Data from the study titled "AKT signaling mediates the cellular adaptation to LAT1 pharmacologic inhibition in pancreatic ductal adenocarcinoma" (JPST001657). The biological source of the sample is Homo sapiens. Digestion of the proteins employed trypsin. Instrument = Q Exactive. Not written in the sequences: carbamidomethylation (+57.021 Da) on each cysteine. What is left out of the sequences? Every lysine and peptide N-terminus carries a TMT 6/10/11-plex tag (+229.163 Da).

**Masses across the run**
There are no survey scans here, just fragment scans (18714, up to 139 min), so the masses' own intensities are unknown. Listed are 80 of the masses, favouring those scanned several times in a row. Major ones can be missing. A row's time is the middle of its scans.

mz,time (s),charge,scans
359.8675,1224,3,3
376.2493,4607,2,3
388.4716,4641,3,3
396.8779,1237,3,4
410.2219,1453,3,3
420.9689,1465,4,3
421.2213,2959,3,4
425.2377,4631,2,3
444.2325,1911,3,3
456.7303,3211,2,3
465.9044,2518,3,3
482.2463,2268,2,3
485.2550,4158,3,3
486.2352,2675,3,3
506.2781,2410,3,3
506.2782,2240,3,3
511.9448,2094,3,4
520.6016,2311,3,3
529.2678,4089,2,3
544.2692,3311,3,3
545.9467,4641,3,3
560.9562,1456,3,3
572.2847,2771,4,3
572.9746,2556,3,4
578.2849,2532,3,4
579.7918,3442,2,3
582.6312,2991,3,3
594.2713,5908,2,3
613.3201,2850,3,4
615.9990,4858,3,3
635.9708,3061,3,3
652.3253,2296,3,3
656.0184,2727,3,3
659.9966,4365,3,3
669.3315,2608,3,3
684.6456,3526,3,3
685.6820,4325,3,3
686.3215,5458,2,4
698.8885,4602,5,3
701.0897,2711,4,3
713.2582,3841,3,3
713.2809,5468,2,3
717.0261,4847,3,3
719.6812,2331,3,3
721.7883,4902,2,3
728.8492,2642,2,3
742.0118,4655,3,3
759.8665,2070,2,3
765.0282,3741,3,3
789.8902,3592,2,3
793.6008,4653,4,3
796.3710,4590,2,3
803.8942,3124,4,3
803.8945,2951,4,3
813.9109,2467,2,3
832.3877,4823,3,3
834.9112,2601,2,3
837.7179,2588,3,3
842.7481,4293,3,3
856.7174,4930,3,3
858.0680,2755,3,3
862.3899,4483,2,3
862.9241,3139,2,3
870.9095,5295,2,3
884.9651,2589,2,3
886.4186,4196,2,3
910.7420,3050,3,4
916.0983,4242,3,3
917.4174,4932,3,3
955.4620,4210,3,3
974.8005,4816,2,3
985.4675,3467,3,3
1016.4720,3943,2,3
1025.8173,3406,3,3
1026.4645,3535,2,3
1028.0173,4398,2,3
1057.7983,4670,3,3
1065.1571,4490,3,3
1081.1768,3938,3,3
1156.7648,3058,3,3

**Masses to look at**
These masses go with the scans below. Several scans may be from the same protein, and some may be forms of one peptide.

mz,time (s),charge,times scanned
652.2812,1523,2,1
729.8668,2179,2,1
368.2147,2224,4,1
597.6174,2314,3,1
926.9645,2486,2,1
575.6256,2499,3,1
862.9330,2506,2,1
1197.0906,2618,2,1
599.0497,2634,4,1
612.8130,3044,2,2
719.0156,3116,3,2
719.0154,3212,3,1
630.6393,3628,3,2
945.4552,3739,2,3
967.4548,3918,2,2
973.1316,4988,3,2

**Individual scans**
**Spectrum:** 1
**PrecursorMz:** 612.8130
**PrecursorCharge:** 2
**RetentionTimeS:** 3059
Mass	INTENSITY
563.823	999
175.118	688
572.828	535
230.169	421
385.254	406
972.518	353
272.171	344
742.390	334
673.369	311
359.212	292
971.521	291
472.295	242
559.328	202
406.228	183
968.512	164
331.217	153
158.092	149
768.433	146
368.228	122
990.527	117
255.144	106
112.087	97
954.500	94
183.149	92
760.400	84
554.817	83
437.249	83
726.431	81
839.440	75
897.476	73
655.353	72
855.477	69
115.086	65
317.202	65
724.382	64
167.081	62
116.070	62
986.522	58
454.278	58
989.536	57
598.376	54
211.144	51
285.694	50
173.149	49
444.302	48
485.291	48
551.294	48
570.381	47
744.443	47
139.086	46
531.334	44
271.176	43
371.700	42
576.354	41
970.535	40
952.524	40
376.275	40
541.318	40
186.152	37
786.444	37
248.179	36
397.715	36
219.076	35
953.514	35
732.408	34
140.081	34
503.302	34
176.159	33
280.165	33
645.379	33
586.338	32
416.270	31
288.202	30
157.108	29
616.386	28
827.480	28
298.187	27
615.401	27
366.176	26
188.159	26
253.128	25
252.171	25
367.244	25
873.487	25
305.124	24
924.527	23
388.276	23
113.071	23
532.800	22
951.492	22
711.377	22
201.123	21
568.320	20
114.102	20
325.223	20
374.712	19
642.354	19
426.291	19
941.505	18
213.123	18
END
Marked peaks:
| m/z | ion |
|---|---|
| 175.12 | y1+ +R |
| 288.20 | y2+ +L |
| 385.25 | y3+ +P |
| 359.21 | b1+ +E |
| 472.30 | b2+ +L |
| 559.33 | b3+ +S |
| 673.37 | b4+ +N |
| 157.11 | y1-H2O+ |
| 158.09 | y1-NH3+ |
| 271.18 | y2-NH3+ |
| 367.24 | y3-H2O+ |
| 368.23 | y3-NH3+ |
| 568.32 | y5-H3PO4+ |
| 768.43 | y7-H3PO4+ |
| 541.32 | b3-H2O+ |
| 655.35 | b4-H2O+ |
| 742.39 | b5-H3PO4+ |
| 839.44 | b6-H3PO4+ |
| 952.52 | b7-H3PO4+ |
| 331.22 | a1+ |
| 444.30 | a2+ |
| 531.33 | a3+ |
| 645.38 | a4+ |
| 563.82 | precursor-H3PO4++ |
| 183.15 | internal PL-CO |
| 201.12 | internal LS |
| 211.14 | internal PL |
| 112.09 | imm. R-NH3 |
| 230.17 | cleaved tag |
Best candidate: ELSNS[Phospho]PLR
Assignment confidence: near certain, 99%
Source protein: Serine/arginine repetitive matrix protein 2 (SRRM2, Q9UQ35)

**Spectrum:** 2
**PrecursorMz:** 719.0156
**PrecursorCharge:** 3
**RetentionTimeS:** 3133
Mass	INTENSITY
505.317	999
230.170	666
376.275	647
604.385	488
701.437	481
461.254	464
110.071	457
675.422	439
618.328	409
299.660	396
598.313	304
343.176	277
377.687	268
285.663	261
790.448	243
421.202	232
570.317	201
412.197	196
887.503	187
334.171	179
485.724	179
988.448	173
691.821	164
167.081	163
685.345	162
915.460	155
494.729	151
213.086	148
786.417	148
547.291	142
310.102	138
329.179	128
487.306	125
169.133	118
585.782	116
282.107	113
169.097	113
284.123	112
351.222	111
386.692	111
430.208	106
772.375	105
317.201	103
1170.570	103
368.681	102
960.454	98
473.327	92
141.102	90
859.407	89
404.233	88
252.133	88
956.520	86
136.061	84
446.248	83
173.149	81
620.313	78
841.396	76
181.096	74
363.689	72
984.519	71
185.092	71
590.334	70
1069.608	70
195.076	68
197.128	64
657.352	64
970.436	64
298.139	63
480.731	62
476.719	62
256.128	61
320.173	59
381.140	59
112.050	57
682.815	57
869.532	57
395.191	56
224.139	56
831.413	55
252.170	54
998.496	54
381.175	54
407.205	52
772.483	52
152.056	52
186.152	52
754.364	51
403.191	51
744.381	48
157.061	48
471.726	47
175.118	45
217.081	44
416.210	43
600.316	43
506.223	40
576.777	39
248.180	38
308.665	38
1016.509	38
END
Marked peaks:
| m/z | ion |
|---|---|
| 376.28 | y1+ +K |
| 505.32 | y2+ +E |
| 604.39 | y3+ +V |
| 675.42 | y4+ +A |
| 790.45 | y5+ +D |
| 887.50 | y6+ +P |
| 317.20 | b1+ +S |
| 404.23 | b2+ +S |
| 461.25 | b3+ +G |
| 598.31 | b4+ +H |
| 299.66 | b4++ |
| 685.35 | b5+ +S |
| 343.18 | b5++ |
| 772.38 | b6+ +S |
| 386.69 | b6++ |
| 859.41 | b7+ +S |
| 430.21 | b7++ |
| 988.45 | b8+ +E |
| 494.73 | b8++ |
| 487.31 | y2-H2O+ |
| 956.52 | y7-H3PO4+ |
| 1069.61 | y8-H3PO4+ |
| 334.17 | b5-H2O++ |
| 754.36 | b6-H2O+ |
| 377.69 | b6-H2O++ |
| 841.40 | b7-H2O+ |
| 421.20 | b7-H2O++ |
| 970.44 | b8-H2O+ |
| 485.72 | b8-H2O++ |
| 585.78 | b10-H3PO4++ |
| 691.82 | b12-H3PO4++ |
| 570.32 | a4+ |
| 657.35 | a5+ |
| 744.38 | a6+ |
| 831.41 | a7+ |
| 960.45 | a8+ |
| 185.09 | internal PD-CO |
| 213.09 | internal PD |
| 217.08 | internal SE |
| 284.12 | internal PDA |
| 110.07 | imm. H |
| 230.17 | cleaved tag |
Best candidate: SSGHSSSELS[Phospho]PDAVEK
Assignment confidence: near certain, 99%
Source protein: Serine/arginine repetitive matrix protein 2 (SRRM2, Q9UQ35)

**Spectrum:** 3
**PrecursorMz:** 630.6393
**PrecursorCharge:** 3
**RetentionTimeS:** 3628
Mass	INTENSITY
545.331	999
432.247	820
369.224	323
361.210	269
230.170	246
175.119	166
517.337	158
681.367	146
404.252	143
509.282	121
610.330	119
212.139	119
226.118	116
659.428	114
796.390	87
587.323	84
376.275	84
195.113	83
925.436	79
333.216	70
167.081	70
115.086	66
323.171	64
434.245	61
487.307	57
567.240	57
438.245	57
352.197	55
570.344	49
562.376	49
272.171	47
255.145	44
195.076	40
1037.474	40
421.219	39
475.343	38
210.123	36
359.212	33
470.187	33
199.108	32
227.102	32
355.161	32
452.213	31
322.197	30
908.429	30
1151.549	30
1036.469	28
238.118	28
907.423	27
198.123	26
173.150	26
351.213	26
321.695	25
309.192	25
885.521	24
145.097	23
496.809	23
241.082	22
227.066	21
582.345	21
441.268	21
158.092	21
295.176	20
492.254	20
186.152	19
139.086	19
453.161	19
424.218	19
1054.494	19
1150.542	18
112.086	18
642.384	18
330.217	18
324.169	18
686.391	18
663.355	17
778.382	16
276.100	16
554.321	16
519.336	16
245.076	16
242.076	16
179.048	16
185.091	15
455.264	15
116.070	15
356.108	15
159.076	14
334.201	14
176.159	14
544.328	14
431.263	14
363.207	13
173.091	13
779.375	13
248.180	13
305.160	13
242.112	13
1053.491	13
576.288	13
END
Marked peaks:
| m/z | ion |
|---|---|
| 175.12 | y1+ +R |
| 272.17 | y2+ +P |
| 369.22 | y3+ +P |
| 361.21 | b1+ +M |
| 432.25 | b2+ +A |
| 545.33 | b3+ +L |
| 642.38 | b4+ +P |
| 158.09 | y1-NH3+ |
| 255.15 | y2-NH3+ |
| 351.21 | y3-H2O+ |
| 352.20 | y3-NH3+ |
| 438.25 | y4-H3PO4+ |
| 509.28 | y5-H3PO4+ |
| 610.33 | y6-H3PO4+ |
| 681.37 | y7-H3PO4+ |
| 796.39 | y8-H3PO4+ |
| 925.44 | y9-H3PO4+ |
| 1053.49 | y10-H3PO4+ |
| 1150.54 | y11-H3PO4+ |
| 333.22 | a1+ |
| 404.25 | a2+ |
| 517.34 | a3+ |
| 145.10 | internal AT-CO |
| 173.09 | internal AT |
| 195.11 | internal PP |
| 198.12 | internal PQ-CO |
| 226.12 | internal PQ |
| 227.07 | internal ED-H2O |
| 245.08 | internal ED |
| 323.17 | internal PPQ |
| 355.16 | internal PQE |
| 452.21 | internal PPQE |
| 470.19 | internal PQED |
| 567.24 | internal PPQED |
| 112.09 | imm. R-NH3 |
| 230.17 | cleaved tag |
Best candidate: MALPPQEDATAS[Phospho]PPR
Assignment confidence: very likely, 95%
Source protein: Serine/arginine repetitive matrix protein 2 (SRRM2, Q9UQ35)

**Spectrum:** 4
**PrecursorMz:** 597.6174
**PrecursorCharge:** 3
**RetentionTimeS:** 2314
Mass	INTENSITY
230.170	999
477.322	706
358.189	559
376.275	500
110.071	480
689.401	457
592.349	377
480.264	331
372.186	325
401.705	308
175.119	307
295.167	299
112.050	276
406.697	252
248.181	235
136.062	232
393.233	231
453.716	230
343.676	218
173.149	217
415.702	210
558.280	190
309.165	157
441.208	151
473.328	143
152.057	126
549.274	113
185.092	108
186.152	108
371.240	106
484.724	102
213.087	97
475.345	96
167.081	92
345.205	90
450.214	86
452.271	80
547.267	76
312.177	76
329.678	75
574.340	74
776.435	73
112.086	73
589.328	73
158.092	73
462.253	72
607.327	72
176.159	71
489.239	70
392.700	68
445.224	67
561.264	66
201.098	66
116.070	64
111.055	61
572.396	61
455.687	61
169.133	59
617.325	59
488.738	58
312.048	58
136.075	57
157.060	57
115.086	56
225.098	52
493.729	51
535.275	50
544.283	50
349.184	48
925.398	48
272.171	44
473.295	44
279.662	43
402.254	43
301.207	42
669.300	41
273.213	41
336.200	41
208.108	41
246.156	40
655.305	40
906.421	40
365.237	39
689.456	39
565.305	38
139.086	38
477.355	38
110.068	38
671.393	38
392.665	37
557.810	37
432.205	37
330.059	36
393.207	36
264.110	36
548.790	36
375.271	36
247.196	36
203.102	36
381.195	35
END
Marked peaks:
| m/z | ion |
|---|---|
| 376.28 | y1+ +K |
| 477.32 | y2+ +T |
| 592.35 | y3+ +D |
| 689.40 | y4+ +P |
| 345.21 | y4++ |
| 776.44 | y5+ +S |
| 393.23 | b1+ +Y |
| 480.26 | b2+ +S |
| 617.33 | b3+ +H |
| 309.17 | b3++ |
| 392.67 | b4++ +S[Phospho] |
| 574.34 | y3-H2O+ |
| 671.39 | y4-H2O+ |
| 336.20 | y4-H2O++ |
| 462.25 | b2-H2O+ |
| 343.68 | b4-H3PO4++ |
| 372.19 | b5-H3PO4++ |
| 415.70 | b6-H3PO4++ |
| 455.69 | b6-H2O++ |
| 365.24 | a1+ |
| 452.27 | a2+ |
| 589.33 | a3+ |
| 110.07 | imm. H |
| 136.08 | imm. Y |
| 230.17 | cleaved tag |
Best candidate: YSHS[Phospho]GSSSPDTK
Assignment confidence: near certain, 99%
Source protein: Serine/arginine repetitive matrix protein 2 (SRRM2, Q9UQ35)

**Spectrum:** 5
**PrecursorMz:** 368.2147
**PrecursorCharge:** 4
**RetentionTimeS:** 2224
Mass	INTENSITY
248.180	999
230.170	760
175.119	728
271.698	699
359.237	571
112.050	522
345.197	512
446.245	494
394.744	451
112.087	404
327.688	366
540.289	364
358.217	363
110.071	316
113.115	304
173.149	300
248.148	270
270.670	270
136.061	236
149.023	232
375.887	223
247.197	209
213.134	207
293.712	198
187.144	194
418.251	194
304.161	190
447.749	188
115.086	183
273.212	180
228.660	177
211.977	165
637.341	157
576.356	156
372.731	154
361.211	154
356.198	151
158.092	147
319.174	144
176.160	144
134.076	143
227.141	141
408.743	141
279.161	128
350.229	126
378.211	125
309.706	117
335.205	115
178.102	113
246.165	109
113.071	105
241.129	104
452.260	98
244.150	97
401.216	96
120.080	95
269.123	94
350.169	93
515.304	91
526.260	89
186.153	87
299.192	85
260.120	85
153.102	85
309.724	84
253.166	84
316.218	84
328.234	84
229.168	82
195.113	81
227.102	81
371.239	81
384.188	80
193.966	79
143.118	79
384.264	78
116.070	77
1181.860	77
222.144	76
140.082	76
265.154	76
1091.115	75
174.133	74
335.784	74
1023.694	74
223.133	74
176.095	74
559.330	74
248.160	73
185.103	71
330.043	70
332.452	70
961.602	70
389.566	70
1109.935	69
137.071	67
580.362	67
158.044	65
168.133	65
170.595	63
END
Marked peaks:
| m/z | ion |
|---|---|
| 175.12 | y1+ +R |
| 304.16 | y2+ +E |
| 279.16 | y4++ +PR |
| 327.69 | y5++ +P |
| 378.21 | y6++ +T |
| 375.89 | y9+++ +TLR |
| 345.20 | b1+ +D |
| 446.25 | b2+ +T |
| 559.33 | b3+ +L |
| 358.22 | b4++ +R |
| 408.74 | b5++ +T |
| 389.57 | b8+++ +PPR |
| 158.09 | y1-NH3+ |
| 540.29 | y4-NH3+ |
| 637.34 | y5-NH3+ |
| 319.17 | y5-NH3++ |
| 447.75 | y7-NH3++ |
| 418.25 | a2+ |
| 371.24 | internal TLR |
| 452.26 | internal RTPP |
| 112.09 | imm. R-NH3 |
| 230.17 | cleaved tag |
Best candidate: DTLRTPPRER
Assignment confidence: near certain, 99%
Source protein: Serine/arginine repetitive matrix protein 2 (SRRM2, Q9UQ35)

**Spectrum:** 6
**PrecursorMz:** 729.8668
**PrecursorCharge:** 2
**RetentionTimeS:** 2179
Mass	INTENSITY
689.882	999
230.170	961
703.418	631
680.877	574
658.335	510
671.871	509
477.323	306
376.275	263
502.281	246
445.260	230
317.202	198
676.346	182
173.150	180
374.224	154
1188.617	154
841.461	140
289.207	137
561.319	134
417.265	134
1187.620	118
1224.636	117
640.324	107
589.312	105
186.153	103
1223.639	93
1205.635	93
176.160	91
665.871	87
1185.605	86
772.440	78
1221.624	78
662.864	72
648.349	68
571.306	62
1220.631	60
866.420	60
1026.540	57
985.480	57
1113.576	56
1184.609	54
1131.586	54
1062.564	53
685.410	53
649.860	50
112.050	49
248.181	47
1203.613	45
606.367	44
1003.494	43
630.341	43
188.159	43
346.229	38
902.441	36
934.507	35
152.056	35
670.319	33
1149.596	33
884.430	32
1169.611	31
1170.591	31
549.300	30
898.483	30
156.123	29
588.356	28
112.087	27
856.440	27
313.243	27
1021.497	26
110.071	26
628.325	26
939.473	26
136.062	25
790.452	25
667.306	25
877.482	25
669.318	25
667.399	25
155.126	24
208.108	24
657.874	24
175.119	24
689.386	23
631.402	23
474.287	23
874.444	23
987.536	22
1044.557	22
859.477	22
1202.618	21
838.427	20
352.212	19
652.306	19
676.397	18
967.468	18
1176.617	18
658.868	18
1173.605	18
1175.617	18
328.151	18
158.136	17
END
Marked peaks:
| m/z | ion |
|---|---|
| 376.28 | y1+ +K |
| 477.32 | y2+ +T |
| 606.37 | y3+ +E |
| 703.42 | y4+ +P |
| 317.20 | b1+ +S |
| 374.22 | b2+ +G |
| 445.26 | b3+ +A |
| 502.28 | b4+ +G |
| 589.31 | b5+ +S |
| 588.36 | y3-H2O+ |
| 685.41 | y4-H2O+ |
| 772.44 | y5-H3PO4+ |
| 859.48 | y6-H3PO4+ |
| 987.54 | y8-H3PO4+ |
| 1044.56 | y9-H3PO4+ |
| 571.31 | b5-H2O+ |
| 658.34 | b6-H3PO4+ |
| 884.43 | b8-H3PO4+ |
| 985.48 | b9-H3PO4+ |
| 289.21 | a1+ |
| 346.23 | a2+ |
| 417.27 | a3+ |
| 474.29 | a4+ |
| 561.32 | a5+ |
| 680.88 | precursor-H3PO4++ |
| 328.15 | internal PET |
| 230.17 | cleaved tag |
Best candidate: SGAGSS[Phospho]PETK
Assignment confidence: very likely, 90%
Close rivals: SGAGS[Phospho]SPETK [long shot, 5%]
Source protein: Serine/arginine repetitive matrix protein 2 (SRRM2, Q9UQ35)

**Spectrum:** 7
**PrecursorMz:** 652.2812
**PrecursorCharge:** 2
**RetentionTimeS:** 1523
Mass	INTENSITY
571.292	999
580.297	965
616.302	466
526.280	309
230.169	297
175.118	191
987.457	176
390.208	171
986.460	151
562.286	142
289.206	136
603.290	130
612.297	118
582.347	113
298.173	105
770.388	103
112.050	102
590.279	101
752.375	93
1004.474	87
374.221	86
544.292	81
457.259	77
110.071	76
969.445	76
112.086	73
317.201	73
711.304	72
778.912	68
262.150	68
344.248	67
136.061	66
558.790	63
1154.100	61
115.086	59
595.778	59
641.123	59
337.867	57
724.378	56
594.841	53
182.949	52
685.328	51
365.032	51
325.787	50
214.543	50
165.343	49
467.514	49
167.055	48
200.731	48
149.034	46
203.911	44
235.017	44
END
Marked peaks:
| m/z | ion |
|---|---|
| 175.12 | y1+ +R |
| 262.15 | y2+ +S |
| 390.21 | y3+ +Q |
| 616.30 | y5+ +PE |
| 317.20 | b1+ +S |
| 374.22 | b2+ +G |
| 685.33 | y6-H3PO4+ |
| 457.26 | b3-CH4SO+ |
| 590.28 | b4-H3PO4+ |
| 289.21 | a1+ |
| 603.29 | precursor-H3PO4++ |
| 112.09 | imm. R-NH3 |
| 230.17 | cleaved tag |
Best candidate: SGM[Oxidation]S[Phospho]PEQSR
Assignment confidence: near certain, 99%
Source protein: Serine/arginine repetitive matrix protein 2 (SRRM2, Q9UQ35)

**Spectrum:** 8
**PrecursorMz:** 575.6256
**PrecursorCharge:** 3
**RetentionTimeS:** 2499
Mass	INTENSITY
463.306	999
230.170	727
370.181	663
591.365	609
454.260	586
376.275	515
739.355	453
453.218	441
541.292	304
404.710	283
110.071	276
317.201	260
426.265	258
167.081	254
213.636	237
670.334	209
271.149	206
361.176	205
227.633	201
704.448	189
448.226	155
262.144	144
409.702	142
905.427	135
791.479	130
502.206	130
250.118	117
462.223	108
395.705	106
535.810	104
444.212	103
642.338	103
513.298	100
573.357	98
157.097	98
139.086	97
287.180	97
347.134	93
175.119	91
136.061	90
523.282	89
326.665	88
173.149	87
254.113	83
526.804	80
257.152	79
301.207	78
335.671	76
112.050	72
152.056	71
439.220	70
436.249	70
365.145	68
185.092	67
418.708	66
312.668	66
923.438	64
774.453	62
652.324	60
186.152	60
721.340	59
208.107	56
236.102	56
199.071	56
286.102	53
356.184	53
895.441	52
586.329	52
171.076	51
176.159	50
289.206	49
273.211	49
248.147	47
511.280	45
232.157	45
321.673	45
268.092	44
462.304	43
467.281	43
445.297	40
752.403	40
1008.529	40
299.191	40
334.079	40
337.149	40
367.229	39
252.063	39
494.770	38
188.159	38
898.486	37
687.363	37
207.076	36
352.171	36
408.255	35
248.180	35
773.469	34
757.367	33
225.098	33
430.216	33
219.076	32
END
Marked peaks:
| m/z | ion |
|---|---|
| 376.28 | y1+ +K |
| 463.31 | y2+ +S |
| 232.16 | y2++ |
| 591.37 | y3+ +Q |
| 704.45 | y4+ +L |
| 791.48 | y5+ +S |
| 317.20 | b1+ +S |
| 454.26 | b2+ +H |
| 227.63 | b2++ |
| 541.29 | b3+ +S |
| 271.15 | b3++ |
| 670.33 | b4+ +E |
| 335.67 | b4++ |
| 445.30 | y2-H2O+ |
| 573.36 | y3-H2O+ |
| 287.18 | y3-H2O++ |
| 773.47 | y5-H2O+ |
| 774.45 | y5-NH3+ |
| 436.25 | b2-H2O+ |
| 523.28 | b3-H2O+ |
| 262.14 | b3-H2O++ |
| 652.32 | b4-H2O+ |
| 326.67 | b4-H2O++ |
| 739.36 | b5-H3PO4+ |
| 370.18 | b5-H3PO4++ |
| 418.71 | b6-H3PO4++ |
| 923.44 | b7-H3PO4+ |
| 462.22 | b7-H3PO4++ |
| 502.21 | b7-H2O++ |
| 289.21 | a1+ |
| 426.27 | a2+ |
| 513.30 | a3+ |
| 642.34 | a4+ |
| 157.10 | internal PS-CO |
| 167.08 | internal PS-H2O |
| 185.09 | internal PS |
| 225.10 | internal HS |
| 110.07 | imm. H |
| 230.17 | cleaved tag |
Best candidate: SHSES[Phospho]PSLQSK
Assignment confidence: near certain, 99%
Source protein: Serine/arginine repetitive matrix protein 2 (SRRM2, Q9UQ35)

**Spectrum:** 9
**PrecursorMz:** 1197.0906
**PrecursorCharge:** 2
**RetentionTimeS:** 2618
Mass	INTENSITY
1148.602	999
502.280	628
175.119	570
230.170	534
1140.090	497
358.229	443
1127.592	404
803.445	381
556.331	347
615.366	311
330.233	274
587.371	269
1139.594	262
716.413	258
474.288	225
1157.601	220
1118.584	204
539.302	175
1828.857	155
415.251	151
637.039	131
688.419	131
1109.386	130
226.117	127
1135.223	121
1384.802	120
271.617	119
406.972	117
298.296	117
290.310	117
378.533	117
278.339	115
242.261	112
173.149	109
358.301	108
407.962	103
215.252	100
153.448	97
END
Marked peaks:
| m/z | ion |
|---|---|
| 175.12 | y1+ +R |
| 556.33 | y4+ +PQR |
| 358.23 | b1+ +Q |
| 415.25 | b2+ +G |
| 502.28 | b3+ +S |
| 615.37 | b4+ +I |
| 716.41 | b5+ +T |
| 803.45 | b6+ +S |
| 539.30 | y4-NH3+ |
| 330.23 | a1+ |
| 474.29 | a3+ |
| 587.37 | a4+ |
| 688.42 | a5+ |
| 226.12 | internal PQ |
| 230.17 | cleaved tag |
Best candidate: QGSITSPQANEQSVT[Phospho]PQRR
Assignment confidence: likely, 70%
Close rivals: QGSITSPQANEQS[Phospho]VTPQRR [long shot, 20%]
Source protein: Serine/arginine repetitive matrix protein 2 (SRRM2, Q9UQ35)

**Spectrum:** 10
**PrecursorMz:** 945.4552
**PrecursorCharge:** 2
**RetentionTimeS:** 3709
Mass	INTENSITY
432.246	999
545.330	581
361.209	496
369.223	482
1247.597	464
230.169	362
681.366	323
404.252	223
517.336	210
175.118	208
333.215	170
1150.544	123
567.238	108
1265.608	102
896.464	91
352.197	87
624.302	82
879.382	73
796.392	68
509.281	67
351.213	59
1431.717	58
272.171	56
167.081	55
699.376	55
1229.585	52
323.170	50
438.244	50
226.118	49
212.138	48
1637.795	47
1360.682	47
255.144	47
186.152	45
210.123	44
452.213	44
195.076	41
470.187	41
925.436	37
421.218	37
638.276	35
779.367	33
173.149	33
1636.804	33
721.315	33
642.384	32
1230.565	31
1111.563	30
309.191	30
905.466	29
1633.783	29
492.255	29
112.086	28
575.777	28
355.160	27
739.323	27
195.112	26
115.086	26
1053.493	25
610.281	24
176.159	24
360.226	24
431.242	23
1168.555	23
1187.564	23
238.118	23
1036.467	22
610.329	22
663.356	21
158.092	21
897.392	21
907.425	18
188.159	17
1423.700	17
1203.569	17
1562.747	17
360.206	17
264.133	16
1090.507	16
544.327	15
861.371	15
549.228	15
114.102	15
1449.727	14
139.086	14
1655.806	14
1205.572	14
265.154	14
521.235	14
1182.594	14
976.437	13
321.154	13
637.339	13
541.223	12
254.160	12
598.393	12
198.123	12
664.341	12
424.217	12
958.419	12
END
Same neutral mass as scan 3, at another charge. Recurring here: that scan's b1+, b2+, b3+, b4+, y1+, y2+ and y3+.
Marked peaks:
| m/z | ion |
|---|---|
| 175.12 | y1+ +R |
| 272.17 | y2+ +P |
| 369.22 | y3+ +P |
| 361.21 | b1+ +M |
| 432.25 | b2+ +A |
| 545.33 | b3+ +L |
| 642.38 | b4+ +P |
| 1111.56 | b8+ |
| 1182.59 | b9+ +A |
| 158.09 | y1-NH3+ |
| 254.16 | y2-H2O+ |
| 255.14 | y2-NH3+ |
| 351.21 | y3-H2O+ |
| 352.20 | y3-NH3+ |
| 438.24 | y4-H3PO4+ |
| 509.28 | y5-H3PO4+ |
| 610.33 | y6-H3PO4+ |
| 681.37 | y7-H3PO4+ |
| 796.39 | y8-H3PO4+ |
| 925.44 | y9-H3PO4+ |
| 1053.49 | y10-H3PO4+ |
| 567.24 | y10-H2O++ |
| 1150.54 | y11-H3PO4+ |
| 575.78 | y11-H3PO4++ |
| 1247.60 | y12-H3PO4+ |
| 624.30 | y12-H3PO4++ |
| 1360.68 | y13-H3PO4+ |
| 721.32 | y13-NH3++ |
| 1431.72 | y14-H3PO4+ |
| 1423.70 | b12-H3PO4+ |
| 333.22 | a1+ |
| 404.25 | a2+ |
| 517.34 | a3+ |
| 896.46 | precursor-H3PO4++ |
| 195.11 | internal PP |
| 198.12 | internal PQ-CO |
| 226.12 | internal PQ |
| 323.17 | internal PPQ |
| 355.16 | internal PQE |
| 452.21 | internal PPQE |
| 470.19 | internal PQED |
| 541.22 | internal PQEDA |
| 638.28 | internal PPQEDA |
| 112.09 | imm. R-NH3 |
| 230.17 | cleaved tag |
Best candidate: MALPPQEDATAS[Phospho]PPR
Assignment confidence: very likely, 95%
Source protein: Serine/arginine repetitive matrix protein 2 (SRRM2, Q9UQ35)

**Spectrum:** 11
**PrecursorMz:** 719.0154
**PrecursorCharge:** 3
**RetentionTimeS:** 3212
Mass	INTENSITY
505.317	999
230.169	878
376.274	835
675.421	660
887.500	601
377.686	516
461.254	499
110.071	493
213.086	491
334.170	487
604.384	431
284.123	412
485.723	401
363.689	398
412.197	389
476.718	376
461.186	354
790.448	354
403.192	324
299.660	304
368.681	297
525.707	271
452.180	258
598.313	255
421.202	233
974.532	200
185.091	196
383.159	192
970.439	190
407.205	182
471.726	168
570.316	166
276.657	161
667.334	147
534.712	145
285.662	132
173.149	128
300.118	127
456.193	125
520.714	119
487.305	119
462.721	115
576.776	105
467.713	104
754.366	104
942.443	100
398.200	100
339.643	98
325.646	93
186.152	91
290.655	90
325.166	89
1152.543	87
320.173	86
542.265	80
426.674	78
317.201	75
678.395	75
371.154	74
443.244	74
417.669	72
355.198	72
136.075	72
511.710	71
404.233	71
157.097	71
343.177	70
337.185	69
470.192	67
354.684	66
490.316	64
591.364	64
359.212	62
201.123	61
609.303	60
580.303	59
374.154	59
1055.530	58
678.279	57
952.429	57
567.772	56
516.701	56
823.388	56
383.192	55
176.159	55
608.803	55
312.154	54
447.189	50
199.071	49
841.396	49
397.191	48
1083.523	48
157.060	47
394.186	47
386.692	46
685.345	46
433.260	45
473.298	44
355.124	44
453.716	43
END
Same precursor as scan 2. A modification may sit on another residue here, which would move the fragments between the two sites. Shared peaks include scan 2's b4+, b4++, y1+, y2+, y3+, y4+, y5+ and y6+.
Marked peaks:
| m/z | ion |
|---|---|
| 376.27 | y1+ +K |
| 505.32 | y2+ +E |
| 604.38 | y3+ +V |
| 675.42 | y4+ +A |
| 790.45 | y5+ +D |
| 887.50 | y6+ +P |
| 974.53 | y7+ +S |
| 317.20 | b1+ +S |
| 404.23 | b2+ +S |
| 461.25 | b3+ +G |
| 598.31 | b4+ +H |
| 299.66 | b4++ |
| 383.16 | b5++ +S[Phospho] |
| 426.67 | b6++ +S |
| 470.19 | b7++ +S |
| 534.71 | b8++ +E |
| 487.31 | y2-H2O+ |
| 443.24 | b3-H2O+ |
| 580.30 | b4-H2O+ |
| 290.66 | b4-H2O++ |
| 667.33 | b5-H3PO4+ |
| 334.17 | b5-H3PO4++ |
| 374.15 | b5-H2O++ |
| 754.37 | b6-H3PO4+ |
| 377.69 | b6-H3PO4++ |
| 417.67 | b6-H2O++ |
| 841.40 | b7-H3PO4+ |
| 421.20 | b7-H3PO4++ |
| 461.19 | b7-H2O++ |
| 970.44 | b8-H3PO4+ |
| 485.72 | b8-H3PO4++ |
| 525.71 | b8-H2O++ |
| 1083.52 | b9-H3PO4+ |
| 542.27 | b9-H3PO4++ |
| 433.26 | a3+ |
| 570.32 | a4+ |
| 157.10 | internal SP-CO |
| 185.09 | internal SP |
| 201.12 | internal LS |
| 213.09 | internal PD |
| 284.12 | internal PDA |
| 300.12 | internal SPD |
| 371.15 | internal SPDA |
| 383.19 | internal PDAV |
| 110.07 | imm. H |
| 230.17 | cleaved tag |
Best candidate: SSGHS[Phospho]SSELSPDAVEK
Assignment confidence: likely, 75%
Close rivals: SSGHSS[Phospho]SELSPDAVEK [long shot, 20%]
Source protein: Serine/arginine repetitive matrix protein 2 (SRRM2, Q9UQ35)

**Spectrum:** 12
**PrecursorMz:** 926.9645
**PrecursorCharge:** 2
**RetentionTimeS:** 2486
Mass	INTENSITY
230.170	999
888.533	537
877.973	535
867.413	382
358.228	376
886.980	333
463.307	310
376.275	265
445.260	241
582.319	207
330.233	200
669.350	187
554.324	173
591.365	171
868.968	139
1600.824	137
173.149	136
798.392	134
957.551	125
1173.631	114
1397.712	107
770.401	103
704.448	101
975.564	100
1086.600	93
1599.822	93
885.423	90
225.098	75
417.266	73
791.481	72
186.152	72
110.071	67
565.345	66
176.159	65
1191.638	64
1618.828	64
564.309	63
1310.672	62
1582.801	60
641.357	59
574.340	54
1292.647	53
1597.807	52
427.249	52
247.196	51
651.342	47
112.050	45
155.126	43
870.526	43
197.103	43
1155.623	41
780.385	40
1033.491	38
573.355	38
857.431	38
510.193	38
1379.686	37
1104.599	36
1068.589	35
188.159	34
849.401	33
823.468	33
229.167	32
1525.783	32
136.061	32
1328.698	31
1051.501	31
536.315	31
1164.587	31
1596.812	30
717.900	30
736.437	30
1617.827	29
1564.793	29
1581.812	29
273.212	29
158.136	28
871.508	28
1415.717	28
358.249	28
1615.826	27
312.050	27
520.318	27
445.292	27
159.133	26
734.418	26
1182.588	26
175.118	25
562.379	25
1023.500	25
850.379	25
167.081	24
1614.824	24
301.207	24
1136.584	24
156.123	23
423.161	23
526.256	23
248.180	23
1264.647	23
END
Against scan 8, the neutral mass is about 128.06 Da heavier. Shared peaks include scan 8's y1+, y2+, y3+, y4+ and y5+. Shifted by that mass: scan 8's b1+ to 445.26 (b2+ here), b2+ to 582.32 (b3+ here), b3+ to 669.35 (b4+ here), b4+ to 798.39 (b5+ here).
Marked peaks:
| m/z | ion |
|---|---|
| 376.28 | y1+ +K |
| 463.31 | y2+ +S |
| 591.37 | y3+ +Q |
| 704.45 | y4+ +L |
| 791.48 | y5+ +S |
| 888.53 | y6+ +P |
| 358.23 | b1+ +Q |
| 445.26 | b2+ +S |
| 582.32 | b3+ +H |
| 669.35 | b4+ +S |
| 798.39 | b5+ +E |
| 445.29 | y2-H2O+ |
| 573.36 | y3-H2O+ |
| 574.34 | y3-NH3+ |
| 870.53 | y6-H2O+ |
| 871.51 | y6-NH3+ |
| 957.55 | y7-H3PO4+ |
| 1086.60 | y8-H3PO4+ |
| 1173.63 | y9-H3PO4+ |
| 1397.71 | y11-H3PO4+ |
| 427.25 | b2-H2O+ |
| 564.31 | b3-H2O+ |
| 651.34 | b4-H2O+ |
| 780.39 | b5-H2O+ |
| 867.41 | b6-H3PO4+ |
| 1051.50 | b8-H3PO4+ |
| 526.26 | b8-H3PO4++ |
| 1164.59 | b9-H3PO4+ |
| 1292.65 | b10-H3PO4+ |
| 330.23 | a1+ |
| 417.27 | a2+ |
| 554.32 | a3+ |
| 641.36 | a4+ |
| 770.40 | a5+ |
| 877.97 | precursor-H3PO4++ |
| 197.10 | internal SH-CO |
| 225.10 | internal SH |
| 110.07 | imm. H |
| 230.17 | cleaved tag |
Best candidate: QSHSES[Phospho]PSLQSK
Assignment confidence: near certain, 99%
Source protein: Serine/arginine repetitive matrix protein 2 (SRRM2, Q9UQ35)

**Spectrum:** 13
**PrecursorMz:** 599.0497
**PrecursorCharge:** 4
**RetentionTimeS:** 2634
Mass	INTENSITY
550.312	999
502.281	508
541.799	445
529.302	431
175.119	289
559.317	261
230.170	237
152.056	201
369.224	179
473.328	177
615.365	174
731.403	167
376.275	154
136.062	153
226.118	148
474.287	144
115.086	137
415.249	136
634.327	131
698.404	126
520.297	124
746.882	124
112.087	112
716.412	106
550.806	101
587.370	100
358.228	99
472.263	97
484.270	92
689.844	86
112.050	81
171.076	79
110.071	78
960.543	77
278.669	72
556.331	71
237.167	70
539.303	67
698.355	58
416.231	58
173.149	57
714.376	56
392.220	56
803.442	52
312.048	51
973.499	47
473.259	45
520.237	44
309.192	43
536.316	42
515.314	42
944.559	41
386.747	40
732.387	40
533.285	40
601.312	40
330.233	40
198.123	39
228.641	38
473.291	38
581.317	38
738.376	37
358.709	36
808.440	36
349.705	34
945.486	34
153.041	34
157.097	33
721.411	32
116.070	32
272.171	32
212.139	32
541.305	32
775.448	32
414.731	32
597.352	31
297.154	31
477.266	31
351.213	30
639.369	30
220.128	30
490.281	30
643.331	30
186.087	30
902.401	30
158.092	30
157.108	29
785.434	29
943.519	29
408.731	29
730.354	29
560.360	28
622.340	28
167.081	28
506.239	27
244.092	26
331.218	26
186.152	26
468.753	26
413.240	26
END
Marked peaks:
| m/z | ion |
|---|---|
| 175.12 | y1+ +R |
| 331.22 | y2+ +R |
| 556.33 | y4+ +PQ |
| 278.67 | y4++ |
| 358.23 | b1+ +Q |
| 415.25 | b2+ +G |
| 502.28 | b3+ +S |
| 615.37 | b4+ +I |
| 716.41 | b5+ +T |
| 803.44 | b6+ +S |
| 157.11 | y1-H2O+ |
| 158.09 | y1-NH3+ |
| 539.30 | y4-NH3+ |
| 639.37 | y5-H3PO4+ |
| 413.24 | y7-H3PO4++ |
| 477.27 | y8-H3PO4++ |
| 634.33 | y11-H3PO4++ |
| 698.36 | y12-H3PO4++ |
| 746.88 | y13-H3PO4++ |
| 484.27 | b3-H2O+ |
| 597.35 | b4-H2O+ |
| 698.40 | b5-H2O+ |
| 785.43 | b6-H2O+ |
| 330.23 | a1+ |
| 474.29 | a3+ |
| 587.37 | a4+ |
| 775.45 | a6+ |
| 297.15 | internal PQA |
| 112.09 | imm. R-NH3 |
| 230.17 | cleaved tag |
Best candidate: QGSITSPQANEQSVT[Phospho]PQRR
Assignment confidence: likely, 80%
Close rivals: QGSITSPQANEQS[Phospho]VTPQRR [long shot, 20%]
Source protein: Serine/arginine repetitive matrix protein 2 (SRRM2, Q9UQ35)

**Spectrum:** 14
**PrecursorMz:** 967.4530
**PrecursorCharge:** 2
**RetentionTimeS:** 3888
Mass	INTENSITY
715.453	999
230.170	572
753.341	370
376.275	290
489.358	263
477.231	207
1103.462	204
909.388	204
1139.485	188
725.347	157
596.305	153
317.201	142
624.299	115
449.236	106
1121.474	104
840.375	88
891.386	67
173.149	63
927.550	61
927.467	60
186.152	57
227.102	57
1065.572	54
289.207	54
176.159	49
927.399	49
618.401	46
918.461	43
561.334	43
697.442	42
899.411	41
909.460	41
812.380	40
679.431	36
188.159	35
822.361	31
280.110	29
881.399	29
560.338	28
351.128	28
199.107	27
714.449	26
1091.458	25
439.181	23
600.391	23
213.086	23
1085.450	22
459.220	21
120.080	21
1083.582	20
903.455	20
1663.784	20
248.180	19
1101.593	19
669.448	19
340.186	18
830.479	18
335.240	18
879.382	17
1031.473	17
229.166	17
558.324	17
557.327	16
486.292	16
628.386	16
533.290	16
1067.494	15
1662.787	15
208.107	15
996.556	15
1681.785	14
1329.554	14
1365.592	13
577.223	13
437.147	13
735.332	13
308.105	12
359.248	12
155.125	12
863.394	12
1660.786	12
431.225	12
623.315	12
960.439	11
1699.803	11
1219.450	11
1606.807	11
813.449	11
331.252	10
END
Marked peaks:
| m/z | ion |
|---|---|
| 376.28 | y1+ +K |
| 489.36 | y2+ +L |
| 618.40 | y3+ +E |
| 715.45 | y4+ +P |
| 830.48 | y5+ +D |
| 317.20 | b1+ +S |
| 477.23 | b2+ +C |
| 624.30 | b3+ +F |
| 753.34 | b4+ +E |
| 840.38 | b5+ +S |
| 1219.45 | b8+ +S[Phospho]PD |
| 359.25 | y1-NH3+ |
| 600.39 | y3-H2O+ |
| 697.44 | y4-H2O+ |
| 813.45 | y5-NH3+ |
| 996.56 | y7-H3PO4+ |
| 1083.58 | y8-H3PO4+ |
| 459.22 | b2-H2O+ |
| 735.33 | b4-H2O+ |
| 822.36 | b5-H2O+ |
| 909.39 | b6-H3PO4+ |
| 1121.47 | b8-H3PO4+ |
| 289.21 | a1+ |
| 449.24 | a2+ |
| 596.31 | a3+ |
| 725.35 | a4+ |
| 812.38 | a5+ |
| 918.46 | precursor-H3PO4++ |
| 199.11 | internal PE-CO |
| 213.09 | internal PD |
| 227.10 | internal PE |
| 280.11 | internal CF-CO |
| 308.11 | internal CF |
| 340.19 | internal PEL |
| 437.15 | internal CFE |
| 439.18 | internal PDPE |
| 120.08 | imm. F |
| 230.17 | cleaved tag |
Best candidate: SCFESS[Phospho]PDPELK
Assignment confidence: near certain, 99%
Source protein: Serine/arginine repetitive matrix protein 2 (SRRM2, Q9UQ35)

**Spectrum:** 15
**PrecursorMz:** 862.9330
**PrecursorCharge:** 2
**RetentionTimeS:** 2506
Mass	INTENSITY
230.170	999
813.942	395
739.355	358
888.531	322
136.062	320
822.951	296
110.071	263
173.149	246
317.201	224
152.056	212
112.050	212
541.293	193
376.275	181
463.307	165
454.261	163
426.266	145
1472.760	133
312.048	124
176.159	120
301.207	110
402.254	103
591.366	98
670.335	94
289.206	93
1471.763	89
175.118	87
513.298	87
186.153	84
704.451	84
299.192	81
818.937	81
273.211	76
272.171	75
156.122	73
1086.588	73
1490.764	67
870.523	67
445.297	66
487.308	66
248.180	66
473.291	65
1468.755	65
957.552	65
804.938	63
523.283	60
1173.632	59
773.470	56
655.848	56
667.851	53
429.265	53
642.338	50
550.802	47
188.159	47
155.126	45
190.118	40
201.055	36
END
Same neutral mass as scan 8, at another charge and at about the same time. The peaks in common include that scan's b1+, b2+, b3+, b4+, y1+, y2+, y3+ and y4+.
Marked peaks:
| m/z | ion |
|---|---|
| 376.28 | y1+ +K |
| 463.31 | y2+ +S |
| 591.37 | y3+ +Q |
| 704.45 | y4+ +L |
| 888.53 | y6+ +PS |
| 317.20 | b1+ +S |
| 454.26 | b2+ +H |
| 541.29 | b3+ +S |
| 670.34 | b4+ +E |
| 445.30 | y2-H2O+ |
| 773.47 | y5-H2O+ |
| 870.52 | y6-H2O+ |
| 957.55 | y7-H3PO4+ |
| 1173.63 | y9-H3PO4+ |
| 655.85 | y10-H3PO4++ |
| 523.28 | b3-H2O+ |
| 739.36 | b5-H3PO4+ |
| 289.21 | a1+ |
| 426.27 | a2+ |
| 513.30 | a3+ |
| 642.34 | a4+ |
| 813.94 | precursor-H3PO4++ |
| 110.07 | imm. H |
| 230.17 | cleaved tag |
Best candidate: SHSES[Phospho]PSLQSK
Assignment confidence: very likely, 90%
Close rivals: SHSESPS[Phospho]LQSK [long shot, 10%]
Source protein: Serine/arginine repetitive matrix protein 2 (SRRM2, Q9UQ35)

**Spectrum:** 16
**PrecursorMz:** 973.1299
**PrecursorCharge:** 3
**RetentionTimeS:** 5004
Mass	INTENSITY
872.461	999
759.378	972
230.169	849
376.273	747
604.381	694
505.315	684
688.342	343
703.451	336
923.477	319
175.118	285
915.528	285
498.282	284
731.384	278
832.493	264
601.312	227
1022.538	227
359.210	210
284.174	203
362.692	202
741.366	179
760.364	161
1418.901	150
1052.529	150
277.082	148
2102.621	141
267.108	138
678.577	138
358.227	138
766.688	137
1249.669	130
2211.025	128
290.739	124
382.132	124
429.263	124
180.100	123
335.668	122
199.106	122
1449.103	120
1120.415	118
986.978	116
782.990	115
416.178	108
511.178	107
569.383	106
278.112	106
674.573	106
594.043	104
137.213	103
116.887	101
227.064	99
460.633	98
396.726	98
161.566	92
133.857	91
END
Marked peaks:
| m/z | ion |
|---|---|
| 376.27 | y1+ +K |
| 505.32 | y2+ +E |
| 604.38 | y3+ +V |
| 703.45 | y4+ +V |
| 832.49 | y5+ +E |
| 359.21 | b1+ +E |
| 601.31 | b3+ +QN |
| 688.34 | b4+ +S |
| 759.38 | b5+ +A |
| 872.46 | b6+ +L |
| 915.53 | y6-CH4SO+ |
| 741.37 | b5-H2O+ |
| 731.38 | a5+ |
| 199.11 | internal PT |
| 277.08 | internal M[Oxidation]E |
| 230.17 | cleaved tag |
Best candidate: EQNSALPTS[Phospho]SQDEELM[Oxidation]EVVEK
Assignment confidence: toss-up, 40%
Close rivals: EQNSALPTSS[Phospho]QDEELM[Oxidation]EVVEK [long shot, 30%]; EQNSALPT[Phospho]SSQDEELM[Oxidation]EVVEK [long shot, 30%]
Source protein: Serine/arginine repetitive matrix protein 2 (SRRM2, Q9UQ35)

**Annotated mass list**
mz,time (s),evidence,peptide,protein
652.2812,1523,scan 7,SGM[Oxidation]S[Phospho]PEQSR,SRRM2
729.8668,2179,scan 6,SGAGSS[Phospho]PETK (site uncertain),SRRM2
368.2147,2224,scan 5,DTLRTPPRER,SRRM2
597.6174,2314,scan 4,YSHS[Phospho]GSSSPDTK,SRRM2
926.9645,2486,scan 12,QSHSES[Phospho]PSLQSK,SRRM2
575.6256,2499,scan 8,SHSES[Phospho]PSLQSK,SRRM2
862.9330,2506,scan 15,SHSES[Phospho]PSLQSK (site uncertain),SRRM2
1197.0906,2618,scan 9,QGSITSPQANEQSVT[Phospho]PQRR (site uncertain),SRRM2
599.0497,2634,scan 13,QGSITSPQANEQSVT[Phospho]PQRR (site uncertain),SRRM2
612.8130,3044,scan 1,ELSNS[Phospho]PLR,SRRM2
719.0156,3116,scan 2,SSGHSSSELS[Phospho]PDAVEK,SRRM2
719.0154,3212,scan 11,SSGHS[Phospho]SSELSPDAVEK (site uncertain),SRRM2
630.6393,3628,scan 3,MALPPQEDATAS[Phospho]PPR,SRRM2
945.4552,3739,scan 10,MALPPQEDATAS[Phospho]PPR,SRRM2
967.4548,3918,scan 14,SCFESS[Phospho]PDPELK,SRRM2
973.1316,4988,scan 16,EQNSALPTS[Phospho]SQDEELM[Oxidation]EVVEK (site uncertain),SRRM2

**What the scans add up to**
- Scans 1, 2, 3, 4, 5, 6, 7, 8, 9, 10, 11, 12, 13, 14, 15 and 16: 12 peptides of Serine/arginine repetitive matrix protein 2 (SRRM2, Q9UQ35). These scans cover residues 852-882, 967-978, 1078-1089, 1129-1137, 1168-1182, 1204-1244, 1316-1323 and 1378-1393 of its 2752 residues.